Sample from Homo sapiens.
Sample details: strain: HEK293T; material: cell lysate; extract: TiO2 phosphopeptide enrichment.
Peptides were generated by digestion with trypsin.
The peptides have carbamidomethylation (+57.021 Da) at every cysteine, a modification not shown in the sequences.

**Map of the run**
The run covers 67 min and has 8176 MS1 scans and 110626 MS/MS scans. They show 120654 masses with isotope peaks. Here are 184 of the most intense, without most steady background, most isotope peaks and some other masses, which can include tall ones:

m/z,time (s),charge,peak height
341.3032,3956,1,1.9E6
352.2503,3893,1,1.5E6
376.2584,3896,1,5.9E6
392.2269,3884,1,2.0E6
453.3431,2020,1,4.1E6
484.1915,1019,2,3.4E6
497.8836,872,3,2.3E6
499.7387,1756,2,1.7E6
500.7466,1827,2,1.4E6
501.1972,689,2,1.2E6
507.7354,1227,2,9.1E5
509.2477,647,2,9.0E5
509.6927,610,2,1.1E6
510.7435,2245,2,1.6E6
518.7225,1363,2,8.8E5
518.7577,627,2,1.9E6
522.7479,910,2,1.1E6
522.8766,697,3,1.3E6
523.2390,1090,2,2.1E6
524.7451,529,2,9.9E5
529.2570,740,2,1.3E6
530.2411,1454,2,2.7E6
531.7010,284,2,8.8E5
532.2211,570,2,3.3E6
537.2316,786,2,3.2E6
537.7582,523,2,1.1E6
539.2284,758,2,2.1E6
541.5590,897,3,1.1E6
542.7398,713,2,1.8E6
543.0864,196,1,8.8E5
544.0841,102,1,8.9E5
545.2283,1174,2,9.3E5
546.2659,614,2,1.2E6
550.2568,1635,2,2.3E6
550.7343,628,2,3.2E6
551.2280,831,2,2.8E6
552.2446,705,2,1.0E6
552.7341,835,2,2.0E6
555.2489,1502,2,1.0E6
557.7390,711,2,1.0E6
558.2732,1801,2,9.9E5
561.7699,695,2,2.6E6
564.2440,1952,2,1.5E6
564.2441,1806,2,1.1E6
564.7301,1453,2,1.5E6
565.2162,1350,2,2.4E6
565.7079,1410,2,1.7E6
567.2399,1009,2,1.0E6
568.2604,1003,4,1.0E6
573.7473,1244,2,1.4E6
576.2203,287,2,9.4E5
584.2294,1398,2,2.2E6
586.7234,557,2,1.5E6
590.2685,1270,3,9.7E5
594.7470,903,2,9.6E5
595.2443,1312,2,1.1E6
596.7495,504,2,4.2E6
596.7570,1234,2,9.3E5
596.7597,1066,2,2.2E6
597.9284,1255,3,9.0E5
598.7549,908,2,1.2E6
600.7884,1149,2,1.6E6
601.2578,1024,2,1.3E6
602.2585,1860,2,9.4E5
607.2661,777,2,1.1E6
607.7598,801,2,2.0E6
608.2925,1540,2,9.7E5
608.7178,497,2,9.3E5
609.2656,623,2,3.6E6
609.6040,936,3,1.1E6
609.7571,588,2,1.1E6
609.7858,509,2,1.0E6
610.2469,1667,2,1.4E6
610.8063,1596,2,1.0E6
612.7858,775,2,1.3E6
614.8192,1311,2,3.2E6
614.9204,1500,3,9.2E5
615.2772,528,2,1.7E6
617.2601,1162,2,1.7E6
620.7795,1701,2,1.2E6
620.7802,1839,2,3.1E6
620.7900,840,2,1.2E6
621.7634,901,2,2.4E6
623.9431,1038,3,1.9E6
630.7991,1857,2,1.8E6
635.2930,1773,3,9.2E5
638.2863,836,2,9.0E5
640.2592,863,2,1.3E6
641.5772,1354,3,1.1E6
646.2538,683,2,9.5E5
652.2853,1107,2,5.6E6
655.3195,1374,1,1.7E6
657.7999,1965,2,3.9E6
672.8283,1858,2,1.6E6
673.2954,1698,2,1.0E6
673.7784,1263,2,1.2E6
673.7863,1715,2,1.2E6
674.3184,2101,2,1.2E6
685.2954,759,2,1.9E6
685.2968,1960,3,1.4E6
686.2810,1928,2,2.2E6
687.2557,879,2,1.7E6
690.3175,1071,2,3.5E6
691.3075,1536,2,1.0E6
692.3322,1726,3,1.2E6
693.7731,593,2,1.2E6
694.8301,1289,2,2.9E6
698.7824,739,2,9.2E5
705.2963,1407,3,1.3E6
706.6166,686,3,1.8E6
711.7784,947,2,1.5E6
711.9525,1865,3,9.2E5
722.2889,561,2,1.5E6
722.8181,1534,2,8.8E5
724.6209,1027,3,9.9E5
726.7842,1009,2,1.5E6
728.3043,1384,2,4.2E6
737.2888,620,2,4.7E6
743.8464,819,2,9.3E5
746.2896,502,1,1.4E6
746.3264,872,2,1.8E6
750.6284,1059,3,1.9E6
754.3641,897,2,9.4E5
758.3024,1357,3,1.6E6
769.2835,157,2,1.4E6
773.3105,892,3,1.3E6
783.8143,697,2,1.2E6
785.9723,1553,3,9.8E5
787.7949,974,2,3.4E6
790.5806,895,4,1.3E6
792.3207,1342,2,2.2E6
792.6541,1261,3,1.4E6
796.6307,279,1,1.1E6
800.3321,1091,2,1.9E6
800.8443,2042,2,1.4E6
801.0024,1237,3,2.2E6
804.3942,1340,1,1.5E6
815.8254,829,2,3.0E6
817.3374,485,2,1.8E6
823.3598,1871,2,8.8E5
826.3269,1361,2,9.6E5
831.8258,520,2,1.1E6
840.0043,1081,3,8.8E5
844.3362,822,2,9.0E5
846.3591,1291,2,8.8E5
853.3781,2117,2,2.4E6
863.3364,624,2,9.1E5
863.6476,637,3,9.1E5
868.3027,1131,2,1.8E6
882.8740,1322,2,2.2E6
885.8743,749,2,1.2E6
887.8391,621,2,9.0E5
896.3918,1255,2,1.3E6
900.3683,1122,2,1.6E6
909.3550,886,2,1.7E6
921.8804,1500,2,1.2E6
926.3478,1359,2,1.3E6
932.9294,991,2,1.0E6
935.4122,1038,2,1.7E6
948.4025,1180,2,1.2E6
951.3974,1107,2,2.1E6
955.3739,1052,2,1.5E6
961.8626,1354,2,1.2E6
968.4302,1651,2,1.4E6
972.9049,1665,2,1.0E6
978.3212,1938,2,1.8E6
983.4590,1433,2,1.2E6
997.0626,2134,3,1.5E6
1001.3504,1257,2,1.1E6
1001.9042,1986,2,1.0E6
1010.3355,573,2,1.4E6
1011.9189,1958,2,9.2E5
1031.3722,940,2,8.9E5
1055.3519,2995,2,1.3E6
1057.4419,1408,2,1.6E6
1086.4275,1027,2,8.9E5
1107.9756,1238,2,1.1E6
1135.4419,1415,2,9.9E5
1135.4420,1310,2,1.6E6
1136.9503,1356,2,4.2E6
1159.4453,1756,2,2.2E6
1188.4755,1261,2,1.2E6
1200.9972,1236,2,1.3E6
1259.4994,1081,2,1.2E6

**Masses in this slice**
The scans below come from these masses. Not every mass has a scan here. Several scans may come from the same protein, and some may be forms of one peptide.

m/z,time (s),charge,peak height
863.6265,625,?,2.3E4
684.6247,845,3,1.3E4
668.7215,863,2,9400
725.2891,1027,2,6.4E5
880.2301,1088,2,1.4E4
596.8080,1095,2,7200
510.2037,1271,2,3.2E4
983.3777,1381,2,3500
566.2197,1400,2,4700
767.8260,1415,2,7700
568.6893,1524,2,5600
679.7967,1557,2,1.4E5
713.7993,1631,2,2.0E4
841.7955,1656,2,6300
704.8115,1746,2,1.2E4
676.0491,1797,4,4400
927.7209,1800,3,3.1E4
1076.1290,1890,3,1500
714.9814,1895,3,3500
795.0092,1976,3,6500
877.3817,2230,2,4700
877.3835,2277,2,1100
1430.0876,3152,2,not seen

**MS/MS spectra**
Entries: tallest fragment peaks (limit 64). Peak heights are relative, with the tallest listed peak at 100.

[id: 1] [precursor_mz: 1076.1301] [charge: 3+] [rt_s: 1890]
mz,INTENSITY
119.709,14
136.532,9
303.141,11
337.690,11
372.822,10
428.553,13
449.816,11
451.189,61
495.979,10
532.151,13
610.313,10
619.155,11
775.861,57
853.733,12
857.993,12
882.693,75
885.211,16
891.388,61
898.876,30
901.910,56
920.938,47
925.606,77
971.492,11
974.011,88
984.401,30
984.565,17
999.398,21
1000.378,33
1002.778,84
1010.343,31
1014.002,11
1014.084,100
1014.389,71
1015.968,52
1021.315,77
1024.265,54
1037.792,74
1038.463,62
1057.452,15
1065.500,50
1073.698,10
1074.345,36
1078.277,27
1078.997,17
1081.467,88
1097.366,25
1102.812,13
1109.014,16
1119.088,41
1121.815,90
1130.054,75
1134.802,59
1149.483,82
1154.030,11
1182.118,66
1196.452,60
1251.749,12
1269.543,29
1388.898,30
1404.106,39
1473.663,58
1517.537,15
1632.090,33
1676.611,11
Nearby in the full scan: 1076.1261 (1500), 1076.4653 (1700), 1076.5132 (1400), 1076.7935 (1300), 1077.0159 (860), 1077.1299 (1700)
Match: ERTDVIQGDDVADATSEVEVSSTS(+79.97)ETT(+79.97)PK - unlikely, 25% or ERTDVIQGDDVADATSEVEVSSTSET(+79.97)T(+79.97)PK - unlikely, 10% or ERTDVIQGDDVADATSEVEVSSTS(+79.97)ET(+79.97)TPK - unlikely, 5%
From: E3 SUMO-protein ligase RanBP2 (RANBP2, P49792), if the peptide is right
Fragment ions for the leading candidate:
- b17(2+), 901.91
- y9-98, 999.40
- y8, 1010.34
- b19(2+), 1015.97
- b20(2+), 1065.50
- b21(2+), 1109.01
- y10, 1196.45

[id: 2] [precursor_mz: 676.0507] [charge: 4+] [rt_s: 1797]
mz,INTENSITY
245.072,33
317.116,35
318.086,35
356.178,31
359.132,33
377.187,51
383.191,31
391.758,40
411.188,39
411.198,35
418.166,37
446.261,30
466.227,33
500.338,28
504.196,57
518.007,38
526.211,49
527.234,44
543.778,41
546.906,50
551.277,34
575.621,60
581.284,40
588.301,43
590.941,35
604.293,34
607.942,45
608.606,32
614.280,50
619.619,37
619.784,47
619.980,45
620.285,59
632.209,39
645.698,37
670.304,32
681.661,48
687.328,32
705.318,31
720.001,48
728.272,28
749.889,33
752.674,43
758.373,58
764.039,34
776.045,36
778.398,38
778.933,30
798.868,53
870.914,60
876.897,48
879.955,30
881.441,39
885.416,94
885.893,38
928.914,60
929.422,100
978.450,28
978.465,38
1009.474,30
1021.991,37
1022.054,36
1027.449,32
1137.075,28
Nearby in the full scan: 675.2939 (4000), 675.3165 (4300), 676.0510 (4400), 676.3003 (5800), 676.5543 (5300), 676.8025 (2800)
Match: EDALDDSVSSSSVHAS(+79.97)PLASS(+79.97)PVRK - possible, 40% or EDALDDSVSSSSVHAS(+79.97)PLAS(+79.97)SPVRK - unlikely, 10% or EDALDDSVSSSS(+79.97)VHAS(+79.97)PLASSPVRK - unlikely, 5% or EDALDDSVSSSSVHASPLAS(+79.97)S(+79.97)PVRK - unlikely, 5%
From: E3 SUMO-protein ligase RanBP2 (RANBP2, P49792) (or a close relative), if the peptide is right
Fragment ions for the leading candidate:
- y6(2+), 377.19
- b4-18, 411.19
- int SSVH, 411.20
- b5-18, 526.21
- y17(3+), 619.62
- y19(3+), 681.66
- y12(2+), 705.32
- y20(3+), 720.00
- b7-18, 728.27
- y16-17(2+), 876.90
- y16(2+), 885.42
- y17(2+), 928.91
- y17(2+) iso1, 929.42
- y18(2+), 978.45

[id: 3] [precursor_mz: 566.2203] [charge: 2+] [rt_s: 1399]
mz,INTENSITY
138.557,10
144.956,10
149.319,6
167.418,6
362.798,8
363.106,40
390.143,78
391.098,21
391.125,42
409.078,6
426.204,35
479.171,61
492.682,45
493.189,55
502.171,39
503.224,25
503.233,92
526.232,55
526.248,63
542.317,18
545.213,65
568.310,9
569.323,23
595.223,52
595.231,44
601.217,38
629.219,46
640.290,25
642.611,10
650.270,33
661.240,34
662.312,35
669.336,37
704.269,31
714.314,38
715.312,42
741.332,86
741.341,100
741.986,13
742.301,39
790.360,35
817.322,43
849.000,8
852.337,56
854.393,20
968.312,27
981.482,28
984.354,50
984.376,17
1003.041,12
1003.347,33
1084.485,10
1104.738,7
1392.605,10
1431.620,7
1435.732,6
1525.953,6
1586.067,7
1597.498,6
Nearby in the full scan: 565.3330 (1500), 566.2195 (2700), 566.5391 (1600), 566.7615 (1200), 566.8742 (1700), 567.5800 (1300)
Match: FY(+79.97)THLY(+79.97)K - confident, 99%
From: Nucleolar complex protein 3 homolog (NOC3L, Q8WTT2)
Fragment ions:
- a2, 363.11
- y2, 390.14
- b2, 391.10
- y6(2+), 492.68
- y6(2+) iso1, 493.19
- y3, 503.22
- int Y(+79.97)THL, 595.23
- a4, 601.22
- b4, 629.22
- y4, 640.29
- y5, 741.33
- b5, 742.30
- y6, 984.35

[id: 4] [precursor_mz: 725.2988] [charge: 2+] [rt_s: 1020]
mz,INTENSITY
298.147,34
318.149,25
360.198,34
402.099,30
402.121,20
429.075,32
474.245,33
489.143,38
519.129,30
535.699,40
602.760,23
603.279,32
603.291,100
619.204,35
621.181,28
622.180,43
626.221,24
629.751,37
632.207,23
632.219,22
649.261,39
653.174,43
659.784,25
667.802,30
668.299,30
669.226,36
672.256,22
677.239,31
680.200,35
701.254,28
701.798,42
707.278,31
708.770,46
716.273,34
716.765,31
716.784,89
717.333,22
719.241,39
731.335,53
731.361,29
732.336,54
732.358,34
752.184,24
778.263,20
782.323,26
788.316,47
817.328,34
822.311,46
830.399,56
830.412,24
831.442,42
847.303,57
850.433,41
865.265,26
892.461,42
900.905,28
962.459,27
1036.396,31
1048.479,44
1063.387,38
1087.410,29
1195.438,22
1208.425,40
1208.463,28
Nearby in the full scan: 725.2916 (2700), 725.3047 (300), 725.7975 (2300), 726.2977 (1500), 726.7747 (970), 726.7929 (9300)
Match: TGY(+79.97)SMVQENGQR - confident, 99%
From: RNA-binding protein 47 (RBM47, A0AV96)
Fragment ions:
- int SMV, 318.15
- y3, 360.20
- b3, 402.10
- y4, 474.25
- b4, 489.14
- int GY(+79.97)SM, 519.13
- y5, 603.28
- p-17(2+), 716.78
- b6, 719.24
- y6, 731.34
- y7, 830.41
- b7, 847.30
- y9, 1048.48

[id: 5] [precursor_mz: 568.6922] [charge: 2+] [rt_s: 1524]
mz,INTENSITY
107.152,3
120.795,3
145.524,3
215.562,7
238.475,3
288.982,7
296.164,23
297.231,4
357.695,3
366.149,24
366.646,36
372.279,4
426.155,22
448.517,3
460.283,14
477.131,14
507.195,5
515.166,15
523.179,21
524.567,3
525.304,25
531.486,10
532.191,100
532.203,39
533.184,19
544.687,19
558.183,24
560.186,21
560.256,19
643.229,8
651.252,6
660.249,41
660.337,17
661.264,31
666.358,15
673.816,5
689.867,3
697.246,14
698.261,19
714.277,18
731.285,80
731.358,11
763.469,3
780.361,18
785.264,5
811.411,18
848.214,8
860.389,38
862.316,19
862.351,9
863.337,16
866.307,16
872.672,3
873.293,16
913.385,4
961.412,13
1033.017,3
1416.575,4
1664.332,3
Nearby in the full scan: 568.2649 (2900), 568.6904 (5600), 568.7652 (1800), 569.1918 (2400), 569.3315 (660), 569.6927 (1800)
Match: none found

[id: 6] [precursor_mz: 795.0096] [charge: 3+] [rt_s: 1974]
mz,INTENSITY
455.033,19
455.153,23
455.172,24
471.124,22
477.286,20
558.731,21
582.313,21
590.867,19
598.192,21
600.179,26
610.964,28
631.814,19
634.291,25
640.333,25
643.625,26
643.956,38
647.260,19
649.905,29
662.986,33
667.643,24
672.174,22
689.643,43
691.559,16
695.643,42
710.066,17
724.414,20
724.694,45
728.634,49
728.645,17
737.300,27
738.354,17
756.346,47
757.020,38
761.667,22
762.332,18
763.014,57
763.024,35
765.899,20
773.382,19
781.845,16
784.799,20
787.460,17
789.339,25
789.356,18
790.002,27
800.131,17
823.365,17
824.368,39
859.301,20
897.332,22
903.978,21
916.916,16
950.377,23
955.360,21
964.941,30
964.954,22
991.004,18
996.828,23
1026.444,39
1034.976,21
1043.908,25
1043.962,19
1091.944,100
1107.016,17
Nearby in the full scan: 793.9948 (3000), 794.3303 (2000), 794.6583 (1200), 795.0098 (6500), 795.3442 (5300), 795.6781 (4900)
Match: SISS(+79.97)PSVS(+79.97)SETMDKPVDLSTR - unlikely, 15% or SISS(+79.97)PSVSS(+79.97)ETMDKPVDLSTR - unlikely, 10% or SISS(+79.97)PSVSSETMDKPVDLS(+79.97)TR - unlikely, 5% or SISS(+79.97)PSVSSET(+79.97)MDKPVDLSTR - unlikely, 5%
From: E3 SUMO-protein ligase RanBP2 (RANBP2, P49792), if the peptide is right
Fragment ions for the leading candidate:
- b4, 455.15
- y11(2+), 631.81
- b7-98, 640.33
- p-17(3+), 789.34
- y14(2+), 823.37
- y17(2+), 964.94
- y19(2+), 1091.94

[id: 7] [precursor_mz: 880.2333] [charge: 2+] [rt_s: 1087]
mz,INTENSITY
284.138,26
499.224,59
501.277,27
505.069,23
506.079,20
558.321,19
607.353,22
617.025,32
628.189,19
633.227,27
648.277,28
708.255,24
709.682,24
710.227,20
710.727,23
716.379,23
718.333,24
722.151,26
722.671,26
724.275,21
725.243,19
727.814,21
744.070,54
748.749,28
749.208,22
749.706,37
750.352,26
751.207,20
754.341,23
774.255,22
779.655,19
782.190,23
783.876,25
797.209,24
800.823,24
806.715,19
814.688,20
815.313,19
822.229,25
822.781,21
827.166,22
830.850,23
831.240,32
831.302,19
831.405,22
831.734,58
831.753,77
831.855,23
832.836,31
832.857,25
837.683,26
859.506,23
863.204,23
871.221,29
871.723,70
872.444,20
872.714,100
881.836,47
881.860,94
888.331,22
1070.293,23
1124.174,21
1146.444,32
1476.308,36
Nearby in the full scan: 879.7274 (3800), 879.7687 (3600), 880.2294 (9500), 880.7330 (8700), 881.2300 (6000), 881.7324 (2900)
Match: unassigned

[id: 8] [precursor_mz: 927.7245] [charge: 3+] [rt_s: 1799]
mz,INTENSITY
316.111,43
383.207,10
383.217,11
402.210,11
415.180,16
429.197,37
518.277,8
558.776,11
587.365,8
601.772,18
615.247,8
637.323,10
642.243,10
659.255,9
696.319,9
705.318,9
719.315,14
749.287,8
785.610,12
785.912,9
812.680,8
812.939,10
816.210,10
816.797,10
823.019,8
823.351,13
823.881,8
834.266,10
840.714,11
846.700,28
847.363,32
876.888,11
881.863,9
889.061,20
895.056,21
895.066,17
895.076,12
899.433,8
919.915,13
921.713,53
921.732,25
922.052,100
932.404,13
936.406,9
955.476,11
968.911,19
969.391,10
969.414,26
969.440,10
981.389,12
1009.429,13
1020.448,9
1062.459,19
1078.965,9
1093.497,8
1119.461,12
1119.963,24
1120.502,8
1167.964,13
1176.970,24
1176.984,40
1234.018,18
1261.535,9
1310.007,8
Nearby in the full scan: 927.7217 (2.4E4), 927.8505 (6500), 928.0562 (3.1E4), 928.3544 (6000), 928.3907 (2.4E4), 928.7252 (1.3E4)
Match: EDALDDSVSSSSVHAS(+79.97)PLAS(+79.97)S(+79.97)PVRK - unlikely, 20% or EDALDDSVSSSS(+79.97)VHAS(+79.97)PLASS(+79.97)PVRK - unlikely, 15% or EDALDDSVSSS(+79.97)SVHAS(+79.97)PLASS(+79.97)PVRK - unlikely, 10% or EDALDDSVSSSS(+79.97)VHAS(+79.97)PLAS(+79.97)SPVRK - unlikely, 5%
From: E3 SUMO-protein ligase RanBP2 (RANBP2, P49792) (or a close relative), if the peptide is right
Fragment ions for the leading candidate:
- b3, 316.11
- int DALD, 415.18
- b4, 429.20
- b6, 659.26
- y12-98(2+), 696.32
- y15(2+), 881.86
- p-98(3+), 895.06
- y17-98(2+), 919.92
- p-18(3+), 921.71
- p-17(3+), 922.05
- y17(2+), 968.91
- y17(2+) iso1, 969.41
- y18-98(2+), 969.44
- b20-98(2+), 1009.43
- y20(2+), 1119.46
- y20(2+) iso1, 1119.96
- y21-18(2+), 1167.96
- y21(2+), 1176.98

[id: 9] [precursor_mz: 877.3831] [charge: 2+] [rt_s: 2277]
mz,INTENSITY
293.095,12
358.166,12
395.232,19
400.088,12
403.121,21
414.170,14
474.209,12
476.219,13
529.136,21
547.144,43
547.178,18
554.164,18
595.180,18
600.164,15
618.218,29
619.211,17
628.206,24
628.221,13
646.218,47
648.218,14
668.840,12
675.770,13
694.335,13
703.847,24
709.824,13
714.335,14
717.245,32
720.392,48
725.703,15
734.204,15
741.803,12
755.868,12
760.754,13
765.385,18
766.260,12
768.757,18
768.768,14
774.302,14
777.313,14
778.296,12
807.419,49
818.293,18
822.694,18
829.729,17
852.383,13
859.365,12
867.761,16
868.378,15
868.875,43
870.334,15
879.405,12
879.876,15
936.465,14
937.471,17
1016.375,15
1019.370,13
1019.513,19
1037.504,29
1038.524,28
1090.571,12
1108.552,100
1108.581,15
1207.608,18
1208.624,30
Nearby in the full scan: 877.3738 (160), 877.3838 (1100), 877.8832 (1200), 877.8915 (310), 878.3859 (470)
Match: Y(+79.97)SSEVATESPLDFTK - confident, 99%
From: Nucleolar complex protein 3 homolog (NOC3L, Q8WTT2)
Fragment ions:
- y3, 395.23
- b3-18, 400.09
- b4-18, 529.14
- b4, 547.14
- a5, 618.22
- b5-18, 628.21
- b5, 646.22
- y12(2+), 668.84
- y13-17(2+), 703.85
- b6, 717.25
- y6, 720.39
- y14(2+), 755.87
- y7, 807.42
- b7, 818.29
- p-18(2+), 868.38
- p-17(2+), 868.88
- y8, 936.47
- b9-18, 1016.38
- y9-18, 1019.51
- y9, 1037.50
- y10, 1108.55
- y11, 1207.61

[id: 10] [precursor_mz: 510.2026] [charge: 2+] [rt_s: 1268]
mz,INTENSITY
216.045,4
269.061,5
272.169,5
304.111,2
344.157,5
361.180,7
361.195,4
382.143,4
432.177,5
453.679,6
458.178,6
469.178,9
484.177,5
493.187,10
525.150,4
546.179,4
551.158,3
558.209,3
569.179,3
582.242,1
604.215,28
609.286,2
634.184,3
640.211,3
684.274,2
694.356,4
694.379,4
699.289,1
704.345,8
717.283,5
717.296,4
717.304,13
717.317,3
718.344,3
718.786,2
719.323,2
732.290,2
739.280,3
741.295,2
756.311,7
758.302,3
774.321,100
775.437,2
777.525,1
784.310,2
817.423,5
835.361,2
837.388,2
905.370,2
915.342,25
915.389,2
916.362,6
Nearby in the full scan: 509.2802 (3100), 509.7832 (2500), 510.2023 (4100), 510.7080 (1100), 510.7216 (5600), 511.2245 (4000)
Match: NMGLY(+79.97)GER - confident, 99%
From: Aspartate aminotransferase, mitochondrial (GOT2, P00505)
Fragment ions:
- y3-17, 344.16
- y3, 361.18
- y4, 604.22
- y5-18, 699.29
- y5, 717.30
- y6-18, 756.31
- y6, 774.32
- y7, 905.37

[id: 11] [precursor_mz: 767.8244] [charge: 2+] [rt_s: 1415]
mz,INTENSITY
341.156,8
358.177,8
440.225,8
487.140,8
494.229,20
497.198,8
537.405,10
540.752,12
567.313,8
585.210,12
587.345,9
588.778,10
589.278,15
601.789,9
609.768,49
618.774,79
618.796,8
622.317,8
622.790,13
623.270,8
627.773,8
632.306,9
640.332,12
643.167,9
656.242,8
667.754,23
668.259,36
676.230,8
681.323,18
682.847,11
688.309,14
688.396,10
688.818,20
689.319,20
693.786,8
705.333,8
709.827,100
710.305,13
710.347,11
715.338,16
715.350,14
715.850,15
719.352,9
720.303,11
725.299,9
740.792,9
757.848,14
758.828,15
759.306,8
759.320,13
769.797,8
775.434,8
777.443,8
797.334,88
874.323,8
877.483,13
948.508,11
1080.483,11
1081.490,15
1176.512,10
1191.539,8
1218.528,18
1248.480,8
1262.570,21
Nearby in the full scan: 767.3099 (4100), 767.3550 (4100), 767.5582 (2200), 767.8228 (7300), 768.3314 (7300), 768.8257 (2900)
Match: SISS(+79.97)PSVSSETMDK - likely, 75% or SIS(+79.97)SPSVSSETMDK - unlikely, 10%
From: E3 SUMO-protein ligase RanBP2 (RANBP2, P49792)
Fragment ions for the leading candidate:
- y4, 494.23
- y10(2+), 540.75
- y12-98(2+), 618.77
- y5, 623.27
- b7-98, 640.33
- y12(2+), 667.75
- y12(2+) iso1, 668.26
- y6, 710.31
- b7-18, 720.30
- p-18(2+), 758.83
- p-17(2+), 759.31
- y7, 797.33
- y10, 1080.48

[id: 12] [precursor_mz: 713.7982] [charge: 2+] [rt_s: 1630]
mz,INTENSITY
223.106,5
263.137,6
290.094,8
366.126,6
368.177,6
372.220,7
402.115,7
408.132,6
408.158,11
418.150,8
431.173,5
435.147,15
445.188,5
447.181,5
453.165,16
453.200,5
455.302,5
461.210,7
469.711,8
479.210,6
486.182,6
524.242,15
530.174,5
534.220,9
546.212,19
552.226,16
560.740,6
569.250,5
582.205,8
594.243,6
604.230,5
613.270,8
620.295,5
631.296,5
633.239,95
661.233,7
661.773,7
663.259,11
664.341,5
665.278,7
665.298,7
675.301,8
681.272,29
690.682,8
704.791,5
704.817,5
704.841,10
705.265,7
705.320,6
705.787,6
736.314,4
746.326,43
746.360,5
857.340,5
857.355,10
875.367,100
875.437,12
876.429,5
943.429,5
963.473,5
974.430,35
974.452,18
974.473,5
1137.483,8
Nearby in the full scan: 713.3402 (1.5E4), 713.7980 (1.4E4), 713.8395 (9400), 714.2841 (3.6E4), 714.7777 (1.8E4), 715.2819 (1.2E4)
Match: SDSYVELSQY(+79.97)R - confident, 99%
From: Nuclear cap-binding protein subunit 2 (NCBP2, P52298)
Fragment ions:
- int YV, 263.14
- b3, 290.09
- int DSY, 366.13
- y2, 418.15
- b4-18, 435.15
- b4, 453.17
- y7-17(2+), 479.21
- b5-18, 534.22
- y3, 546.21
- b5, 552.23
- y8-17(2+), 560.74
- y8(2+), 569.25
- y4, 633.24
- y10-17(2+), 661.77
- b6-18, 663.26
- b6, 681.27
- p-18(2+), 704.79
- y5, 746.33
- y6-18, 857.36
- y6, 875.37
- y7, 974.43
- y8, 1137.48

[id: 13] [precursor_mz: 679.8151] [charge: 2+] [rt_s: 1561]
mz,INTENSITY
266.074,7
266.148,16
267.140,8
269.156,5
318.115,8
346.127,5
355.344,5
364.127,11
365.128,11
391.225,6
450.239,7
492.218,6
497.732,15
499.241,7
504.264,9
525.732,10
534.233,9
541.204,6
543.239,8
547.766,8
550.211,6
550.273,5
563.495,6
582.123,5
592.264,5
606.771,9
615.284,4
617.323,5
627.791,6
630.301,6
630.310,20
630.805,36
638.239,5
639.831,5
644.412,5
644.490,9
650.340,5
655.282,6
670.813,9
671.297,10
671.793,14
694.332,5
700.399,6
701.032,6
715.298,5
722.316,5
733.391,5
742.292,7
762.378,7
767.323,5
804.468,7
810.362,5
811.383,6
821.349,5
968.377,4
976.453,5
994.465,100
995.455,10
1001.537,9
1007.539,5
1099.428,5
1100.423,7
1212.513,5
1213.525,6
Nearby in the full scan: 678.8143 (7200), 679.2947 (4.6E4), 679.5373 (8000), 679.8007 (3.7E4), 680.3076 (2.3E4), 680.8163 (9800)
Match: NY(+79.97)EVRPEMLK - probable, 90%
From: Nucleolar complex protein 3 homolog (NOC3L, Q8WTT2)
Fragment ions:
- b8-18(2+), 541.20
- b8(2+), 550.21
- b9(2+), 606.77
- y5, 617.32
- p-18(2+), 670.81
- p-17(2+), 671.30
- p-17(2+) iso1, 671.79
- b5, 742.29
- b6-18, 821.35
- b7, 968.38
- y8, 1001.54
- b8, 1099.43
- b9, 1212.51
- b9 iso1, 1213.53

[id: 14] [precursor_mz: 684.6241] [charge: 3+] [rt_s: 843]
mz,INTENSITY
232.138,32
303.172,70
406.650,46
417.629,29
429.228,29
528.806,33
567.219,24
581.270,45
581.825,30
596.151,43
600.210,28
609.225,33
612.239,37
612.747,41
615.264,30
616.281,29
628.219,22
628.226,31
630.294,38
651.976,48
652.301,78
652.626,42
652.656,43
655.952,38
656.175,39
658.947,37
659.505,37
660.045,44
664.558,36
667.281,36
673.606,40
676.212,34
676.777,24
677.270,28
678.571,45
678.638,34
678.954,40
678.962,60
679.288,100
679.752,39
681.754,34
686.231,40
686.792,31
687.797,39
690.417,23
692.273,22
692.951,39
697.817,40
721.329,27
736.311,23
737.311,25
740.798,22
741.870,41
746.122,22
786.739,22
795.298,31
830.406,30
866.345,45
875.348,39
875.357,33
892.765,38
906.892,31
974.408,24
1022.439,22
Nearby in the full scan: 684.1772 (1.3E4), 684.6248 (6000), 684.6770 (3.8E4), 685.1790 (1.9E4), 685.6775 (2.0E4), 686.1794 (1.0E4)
Match: SGGQVRDEY(+79.97)RQDYDAGR - probable, 90%
From: Nuclear cap-binding protein subunit 2 (NCBP2, P52298)
Fragment ions:
- y2, 232.14
- y3, 303.17
- y5, 581.27
- y9(2+), 612.24
- p-98(3+), 651.98
- y10(2+), 676.78
- p-17(3+), 678.95
- b12(2+), 736.31
- b14-18(2+), 866.35
- b14(2+), 875.35
- y16-17(2+), 974.41

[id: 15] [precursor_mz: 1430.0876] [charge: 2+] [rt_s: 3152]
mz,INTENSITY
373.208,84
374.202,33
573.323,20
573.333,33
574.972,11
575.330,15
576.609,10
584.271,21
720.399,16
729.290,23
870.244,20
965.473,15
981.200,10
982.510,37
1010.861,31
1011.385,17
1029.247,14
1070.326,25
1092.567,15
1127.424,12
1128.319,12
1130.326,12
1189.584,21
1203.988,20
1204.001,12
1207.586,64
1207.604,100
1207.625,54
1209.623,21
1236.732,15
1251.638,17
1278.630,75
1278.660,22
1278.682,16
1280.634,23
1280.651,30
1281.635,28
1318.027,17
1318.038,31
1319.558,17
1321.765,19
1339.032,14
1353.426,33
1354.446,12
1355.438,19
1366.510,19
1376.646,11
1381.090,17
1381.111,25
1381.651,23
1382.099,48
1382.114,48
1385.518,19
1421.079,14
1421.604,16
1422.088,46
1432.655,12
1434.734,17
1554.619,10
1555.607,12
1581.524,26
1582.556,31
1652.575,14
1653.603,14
Match: (-17.03)-QIT(+79.97)QEEDDSDEEVAPENFFSLPEK - possible, 60% or (-17.03)-QITQEEDDS(+79.97)DEEVAPENFFSLPEK - unlikely, 30%
From: Proline-rich protein PRCC (PRCC, Q92733)
Fragment ions for the leading candidate:
- y3, 373.21
- y5, 573.32
- y6, 720.40
- b9-98, 1011.39
- y10-18, 1189.58
- y10, 1207.60
- y11, 1278.63
- y22(2+), 1318.04
- b11, 1353.43
- p-98(2+), 1381.11
- p-18(2+), 1421.08
- p-17(2+), 1421.60
- b14-98, 1554.62
- b13, 1581.52
- b14, 1652.58

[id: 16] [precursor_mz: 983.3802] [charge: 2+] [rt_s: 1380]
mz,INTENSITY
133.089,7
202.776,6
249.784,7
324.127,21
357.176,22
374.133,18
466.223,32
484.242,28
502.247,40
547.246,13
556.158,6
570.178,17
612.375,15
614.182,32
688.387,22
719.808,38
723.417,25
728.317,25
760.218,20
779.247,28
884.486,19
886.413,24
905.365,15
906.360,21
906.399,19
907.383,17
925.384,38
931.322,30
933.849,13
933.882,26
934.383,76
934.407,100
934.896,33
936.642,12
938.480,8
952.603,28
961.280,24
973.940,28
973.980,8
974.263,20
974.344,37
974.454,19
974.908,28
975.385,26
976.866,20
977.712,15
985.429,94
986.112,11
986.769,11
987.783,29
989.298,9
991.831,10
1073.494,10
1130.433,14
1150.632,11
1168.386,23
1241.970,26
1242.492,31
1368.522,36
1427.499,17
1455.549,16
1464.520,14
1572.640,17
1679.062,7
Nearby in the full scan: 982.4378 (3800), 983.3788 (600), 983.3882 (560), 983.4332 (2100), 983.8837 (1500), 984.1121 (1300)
Match: no peptide assigned

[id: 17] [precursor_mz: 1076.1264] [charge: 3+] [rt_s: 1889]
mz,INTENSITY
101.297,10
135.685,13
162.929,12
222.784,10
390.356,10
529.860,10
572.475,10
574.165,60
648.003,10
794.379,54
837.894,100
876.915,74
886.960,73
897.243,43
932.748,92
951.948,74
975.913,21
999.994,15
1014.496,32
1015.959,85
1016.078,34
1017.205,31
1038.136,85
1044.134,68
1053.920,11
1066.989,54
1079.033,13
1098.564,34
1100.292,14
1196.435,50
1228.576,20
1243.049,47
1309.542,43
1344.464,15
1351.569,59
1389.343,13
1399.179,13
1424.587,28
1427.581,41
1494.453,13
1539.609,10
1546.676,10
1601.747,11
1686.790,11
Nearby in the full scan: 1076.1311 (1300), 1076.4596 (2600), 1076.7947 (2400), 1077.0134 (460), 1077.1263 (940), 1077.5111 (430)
Match: ERTDVIQGDDVADATSEVEVSS(+79.97)TSETT(+79.97)PK - unlikely, 15% or ERTDVIQGDDVADATSEVEVSSTS(+79.97)ETT(+79.97)PK - unlikely, 10% or ERTDVIQGDDVADATSEVEVS(+79.97)STSETT(+79.97)PK - unlikely, 5%
From: E3 SUMO-protein ligase RanBP2 (RANBP2, P49792), if the peptide is right
Fragment ions for the leading candidate:
- b9, 1014.50
- b19(2+), 1015.96
- y10, 1196.44
- b11, 1228.58
- b23(2+), 1243.05
- y12, 1424.59

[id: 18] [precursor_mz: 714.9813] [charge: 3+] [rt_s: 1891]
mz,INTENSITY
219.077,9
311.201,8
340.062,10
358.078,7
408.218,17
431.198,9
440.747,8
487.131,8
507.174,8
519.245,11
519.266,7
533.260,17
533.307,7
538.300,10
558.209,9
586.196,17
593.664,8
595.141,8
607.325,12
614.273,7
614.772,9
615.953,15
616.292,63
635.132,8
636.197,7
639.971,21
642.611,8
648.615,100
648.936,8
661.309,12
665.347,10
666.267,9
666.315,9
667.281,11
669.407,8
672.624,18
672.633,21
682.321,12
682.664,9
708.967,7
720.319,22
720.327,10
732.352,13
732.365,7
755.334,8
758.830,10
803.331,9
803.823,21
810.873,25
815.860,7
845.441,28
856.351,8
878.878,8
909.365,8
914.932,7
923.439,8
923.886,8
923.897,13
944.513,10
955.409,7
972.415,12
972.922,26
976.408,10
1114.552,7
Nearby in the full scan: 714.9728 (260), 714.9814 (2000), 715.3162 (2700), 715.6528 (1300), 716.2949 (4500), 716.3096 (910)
Match: AGAPGALS(+79.97)PSY(+79.97)DGGLHGLQSK - possible, 55% or AGAPGALSPSY(+79.97)DGGLHGLQS(+79.97)K - unlikely, 15% or AGAPGALS(+79.97)PS(+79.97)YDGGLHGLQSK - unlikely, 5% or AGAPGALS(+79.97)PSYDGGLHGLQS(+79.97)K - unlikely, 5%
From: Isoform E47 of Transcription factor E2-alpha (TCF3, P15923-2) (or a close relative)
Fragment ions for the leading candidate:
- b7, 538.30
- b8-98, 607.33
- y18(3+), 648.62
- p-98(3+), 682.32
- p-18(3+), 708.97
- y14(2+), 803.33
- y15-98(2+), 810.87
- y18-98(2+), 923.44
- y17(2+), 923.90
- b19(2+), 955.41
- y18(2+), 972.42
- y18(2+) iso1, 972.92

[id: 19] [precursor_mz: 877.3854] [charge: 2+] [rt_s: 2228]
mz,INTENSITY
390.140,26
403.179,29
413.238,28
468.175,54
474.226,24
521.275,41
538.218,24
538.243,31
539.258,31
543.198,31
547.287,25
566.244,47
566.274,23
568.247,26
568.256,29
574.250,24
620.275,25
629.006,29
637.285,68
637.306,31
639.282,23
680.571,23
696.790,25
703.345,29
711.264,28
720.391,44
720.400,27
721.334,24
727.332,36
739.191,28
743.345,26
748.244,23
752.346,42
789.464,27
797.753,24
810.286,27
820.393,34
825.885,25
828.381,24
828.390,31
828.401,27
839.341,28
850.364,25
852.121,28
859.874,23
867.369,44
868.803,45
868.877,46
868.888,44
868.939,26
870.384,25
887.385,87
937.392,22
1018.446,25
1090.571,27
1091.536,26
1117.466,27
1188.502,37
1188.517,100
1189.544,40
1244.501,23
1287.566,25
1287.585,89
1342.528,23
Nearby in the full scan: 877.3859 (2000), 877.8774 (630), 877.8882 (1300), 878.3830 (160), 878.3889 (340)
Match: YSSEVATES(+79.97)PLDFTK - confident, 98%
From: Nucleolar complex protein 3 homolog (NOC3L, Q8WTT2)
Fragment ions:
- int SSEV, 403.18
- b5, 566.24
- b6, 637.29
- y13-98(2+), 703.35
- y6, 720.39
- p-98(2+), 828.39
- b8, 867.37
- p-17(2+), 868.88
- y7, 887.39
- y9, 1117.47
- y10, 1188.52
- b11, 1244.50
- y11, 1287.59

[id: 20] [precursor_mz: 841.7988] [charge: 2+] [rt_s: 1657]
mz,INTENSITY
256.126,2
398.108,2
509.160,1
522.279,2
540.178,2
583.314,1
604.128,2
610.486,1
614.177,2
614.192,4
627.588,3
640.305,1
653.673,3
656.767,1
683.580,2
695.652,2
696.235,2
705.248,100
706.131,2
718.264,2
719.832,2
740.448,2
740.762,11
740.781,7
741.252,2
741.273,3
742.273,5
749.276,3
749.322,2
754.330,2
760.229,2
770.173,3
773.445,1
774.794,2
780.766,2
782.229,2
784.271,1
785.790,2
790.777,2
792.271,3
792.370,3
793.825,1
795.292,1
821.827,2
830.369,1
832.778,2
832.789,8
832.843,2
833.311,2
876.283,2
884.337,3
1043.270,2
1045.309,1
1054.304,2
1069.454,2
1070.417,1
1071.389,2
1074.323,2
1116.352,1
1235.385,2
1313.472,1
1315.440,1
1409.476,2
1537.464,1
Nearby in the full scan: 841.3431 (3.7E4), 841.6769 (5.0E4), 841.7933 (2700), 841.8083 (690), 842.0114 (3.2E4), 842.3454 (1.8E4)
Match: DSAPY(+79.97)GEY(+79.97)GSWYK - probable, 90%
From: Kinesin light chain 2 (KLC2, Q9H0B6)
Fragment ions:
- int SAP, 256.13
- int PY(+79.97)G, 398.11
- b5, 614.19
- y5, 640.31
- y10-18(2+), 696.24
- y10(2+), 705.25
- y11(2+), 740.76
- b7-18, 782.23
- y12(2+), 784.27
- p-18(2+), 832.79
- b8, 1043.27
- y10, 1409.48

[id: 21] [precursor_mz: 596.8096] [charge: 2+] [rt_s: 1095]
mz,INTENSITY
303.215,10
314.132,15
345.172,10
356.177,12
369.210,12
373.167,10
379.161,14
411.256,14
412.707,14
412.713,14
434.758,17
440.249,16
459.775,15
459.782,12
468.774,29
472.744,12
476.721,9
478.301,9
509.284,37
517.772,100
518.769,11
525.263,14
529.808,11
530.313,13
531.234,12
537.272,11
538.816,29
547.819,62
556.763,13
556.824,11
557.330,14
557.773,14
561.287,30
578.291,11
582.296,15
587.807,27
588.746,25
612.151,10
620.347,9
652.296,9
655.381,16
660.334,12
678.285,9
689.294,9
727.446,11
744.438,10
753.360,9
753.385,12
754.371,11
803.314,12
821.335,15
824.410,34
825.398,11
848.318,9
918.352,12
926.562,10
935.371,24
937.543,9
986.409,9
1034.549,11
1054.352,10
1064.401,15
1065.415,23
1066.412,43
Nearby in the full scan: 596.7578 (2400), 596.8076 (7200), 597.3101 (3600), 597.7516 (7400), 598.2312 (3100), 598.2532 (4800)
Match: ASPLASS(+79.97)PVRK - likely, 80% or ASPLAS(+79.97)SPVRK - unlikely, 15%
From: E3 SUMO-protein ligase RanBP2 (RANBP2, P49792) (or a close relative)
Fragment ions for the leading candidate:
- y2, 303.22
- b4, 369.21
- y7(2+), 412.71
- b5, 440.25
- y9(2+), 517.77
- p-98(2+), 547.82
- y10(2+), 561.29
- p-18(2+), 587.81
- y6-98, 655.38
- y6, 753.36
- y7, 824.41
- y9, 1034.55

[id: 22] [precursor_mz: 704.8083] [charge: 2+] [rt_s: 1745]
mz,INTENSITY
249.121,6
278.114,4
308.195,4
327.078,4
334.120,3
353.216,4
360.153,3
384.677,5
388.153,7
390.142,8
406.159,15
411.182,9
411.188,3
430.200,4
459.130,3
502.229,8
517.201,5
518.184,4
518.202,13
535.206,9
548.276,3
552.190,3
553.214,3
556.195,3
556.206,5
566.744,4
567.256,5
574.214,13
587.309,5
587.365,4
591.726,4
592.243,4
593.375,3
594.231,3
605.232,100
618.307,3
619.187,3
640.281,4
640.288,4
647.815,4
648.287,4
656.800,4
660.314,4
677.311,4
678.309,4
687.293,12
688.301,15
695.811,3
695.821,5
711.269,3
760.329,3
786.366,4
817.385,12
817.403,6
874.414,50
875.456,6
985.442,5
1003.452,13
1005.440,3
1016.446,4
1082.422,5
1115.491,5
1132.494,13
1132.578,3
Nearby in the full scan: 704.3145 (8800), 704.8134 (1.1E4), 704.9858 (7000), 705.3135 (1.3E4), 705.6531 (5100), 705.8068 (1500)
Match: EFEEGLVSQY(+79.97)K - confident, 99%
From: Nucleolar complex protein 3 homolog (NOC3L, Q8WTT2)
Fragment ions:
- a2, 249.12
- b3-18, 388.15
- y2, 390.14
- b3, 406.16
- int SQY(+79.97), 459.13
- y8(2+), 502.23
- b4-18, 517.20
- y3, 518.20
- b4, 535.21
- y9(2+), 566.74
- b5-18, 574.21
- y4, 605.23
- y10(2+), 640.28
- b6-18, 687.29
- b7-18, 786.37
- y6, 817.39
- y7, 874.41
- y8-18, 985.44
- y8, 1003.45
- y9, 1132.49

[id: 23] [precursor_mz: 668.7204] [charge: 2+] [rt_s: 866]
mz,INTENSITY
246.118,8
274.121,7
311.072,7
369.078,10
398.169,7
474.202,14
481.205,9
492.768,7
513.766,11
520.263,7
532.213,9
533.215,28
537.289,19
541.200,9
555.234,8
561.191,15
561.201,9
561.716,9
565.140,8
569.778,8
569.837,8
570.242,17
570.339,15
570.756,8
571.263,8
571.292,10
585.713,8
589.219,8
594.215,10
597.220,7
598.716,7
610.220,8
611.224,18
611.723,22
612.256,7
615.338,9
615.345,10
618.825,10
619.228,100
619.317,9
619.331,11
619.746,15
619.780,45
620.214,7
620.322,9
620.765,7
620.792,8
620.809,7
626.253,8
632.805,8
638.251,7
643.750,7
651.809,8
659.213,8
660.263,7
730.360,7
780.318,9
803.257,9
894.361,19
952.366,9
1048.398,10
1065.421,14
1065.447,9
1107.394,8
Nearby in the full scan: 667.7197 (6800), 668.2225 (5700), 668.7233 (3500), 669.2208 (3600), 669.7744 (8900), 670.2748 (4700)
Match: none found

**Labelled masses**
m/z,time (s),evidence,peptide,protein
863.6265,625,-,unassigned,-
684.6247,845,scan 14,SGGQVRDEY(+79.97)RQDYDAGR,NCBP2
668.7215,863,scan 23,unassigned,-
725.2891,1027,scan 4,TGY(+79.97)SMVQENGQR,RBM47
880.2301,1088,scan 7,unassigned,-
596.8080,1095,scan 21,ASPLASS(+79.97)PVRK (site uncertain),RANBP2 (or a close relative)
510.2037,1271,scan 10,NMGLY(+79.97)GER,GOT2
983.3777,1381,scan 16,unassigned,-
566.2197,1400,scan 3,FY(+79.97)THLY(+79.97)K,NOC3L
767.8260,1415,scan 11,SISS(+79.97)PSVSSETMDK (site uncertain),RANBP2
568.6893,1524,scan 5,unassigned,-
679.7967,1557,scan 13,NY(+79.97)EVRPEMLK,NOC3L
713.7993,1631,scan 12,SDSYVELSQY(+79.97)R,NCBP2
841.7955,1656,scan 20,DSAPY(+79.97)GEY(+79.97)GSWYK,KLC2
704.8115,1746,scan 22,EFEEGLVSQY(+79.97)K,NOC3L
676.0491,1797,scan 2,EDALDDSVSSSSVHAS(+79.97)PLASS(+79.97)PVRK (only a guess),"RANBP2 (or a close relative), if the peptide is right"
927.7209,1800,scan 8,EDALDDSVSSSSVHAS(+79.97)PLAS(+79.97)S(+79.97)PVRK (only a guess),"RANBP2 (or a close relative), if the peptide is right"
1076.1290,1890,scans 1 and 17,ERTDVIQGDDVADATSEVEVSSTS(+79.97)ETT(+79.97)PK (only a guess),"RANBP2, if the peptide is right"
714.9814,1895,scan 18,AGAPGALS(+79.97)PSY(+79.97)DGGLHGLQSK (site uncertain),TCF3 (or a close relative)
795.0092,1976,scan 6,SISS(+79.97)PSVS(+79.97)SETMDKPVDLSTR (only a guess),"RANBP2, if the peptide is right"
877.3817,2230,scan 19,YSSEVATES(+79.97)PLDFTK,NOC3L
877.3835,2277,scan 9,Y(+79.97)SSEVATESPLDFTK,NOC3L
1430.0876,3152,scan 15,(-17.03)-QIT(+79.97)QEEDDSDEEVAPENFFSLPEK (site uncertain),PRCC

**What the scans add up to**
- Scans 3, 9, 13, 19 and 22: 4 peptides of Nucleolar complex protein 3 homolog (NOC3L, Q8WTT2). These scans cover residues 296-306, 413-422, 580-586 and 779-793 of its 800 residues.
- Scans 11 and 21: 2 peptides of E3 SUMO-protein ligase RanBP2 (RANBP2, P49792). These scans cover residues 2245-2255 and 2802-2815 of its 3224 residues. 1 of the peptides could also come from a close relative. Scans 1, 2, 6, 8 and 17 may belong here too.
- Scans 12 and 14: 2 peptides of Nuclear cap-binding protein subunit 2 (NCBP2, P52298). These scans cover residues 11-21 and 130-146 of its 156 residues.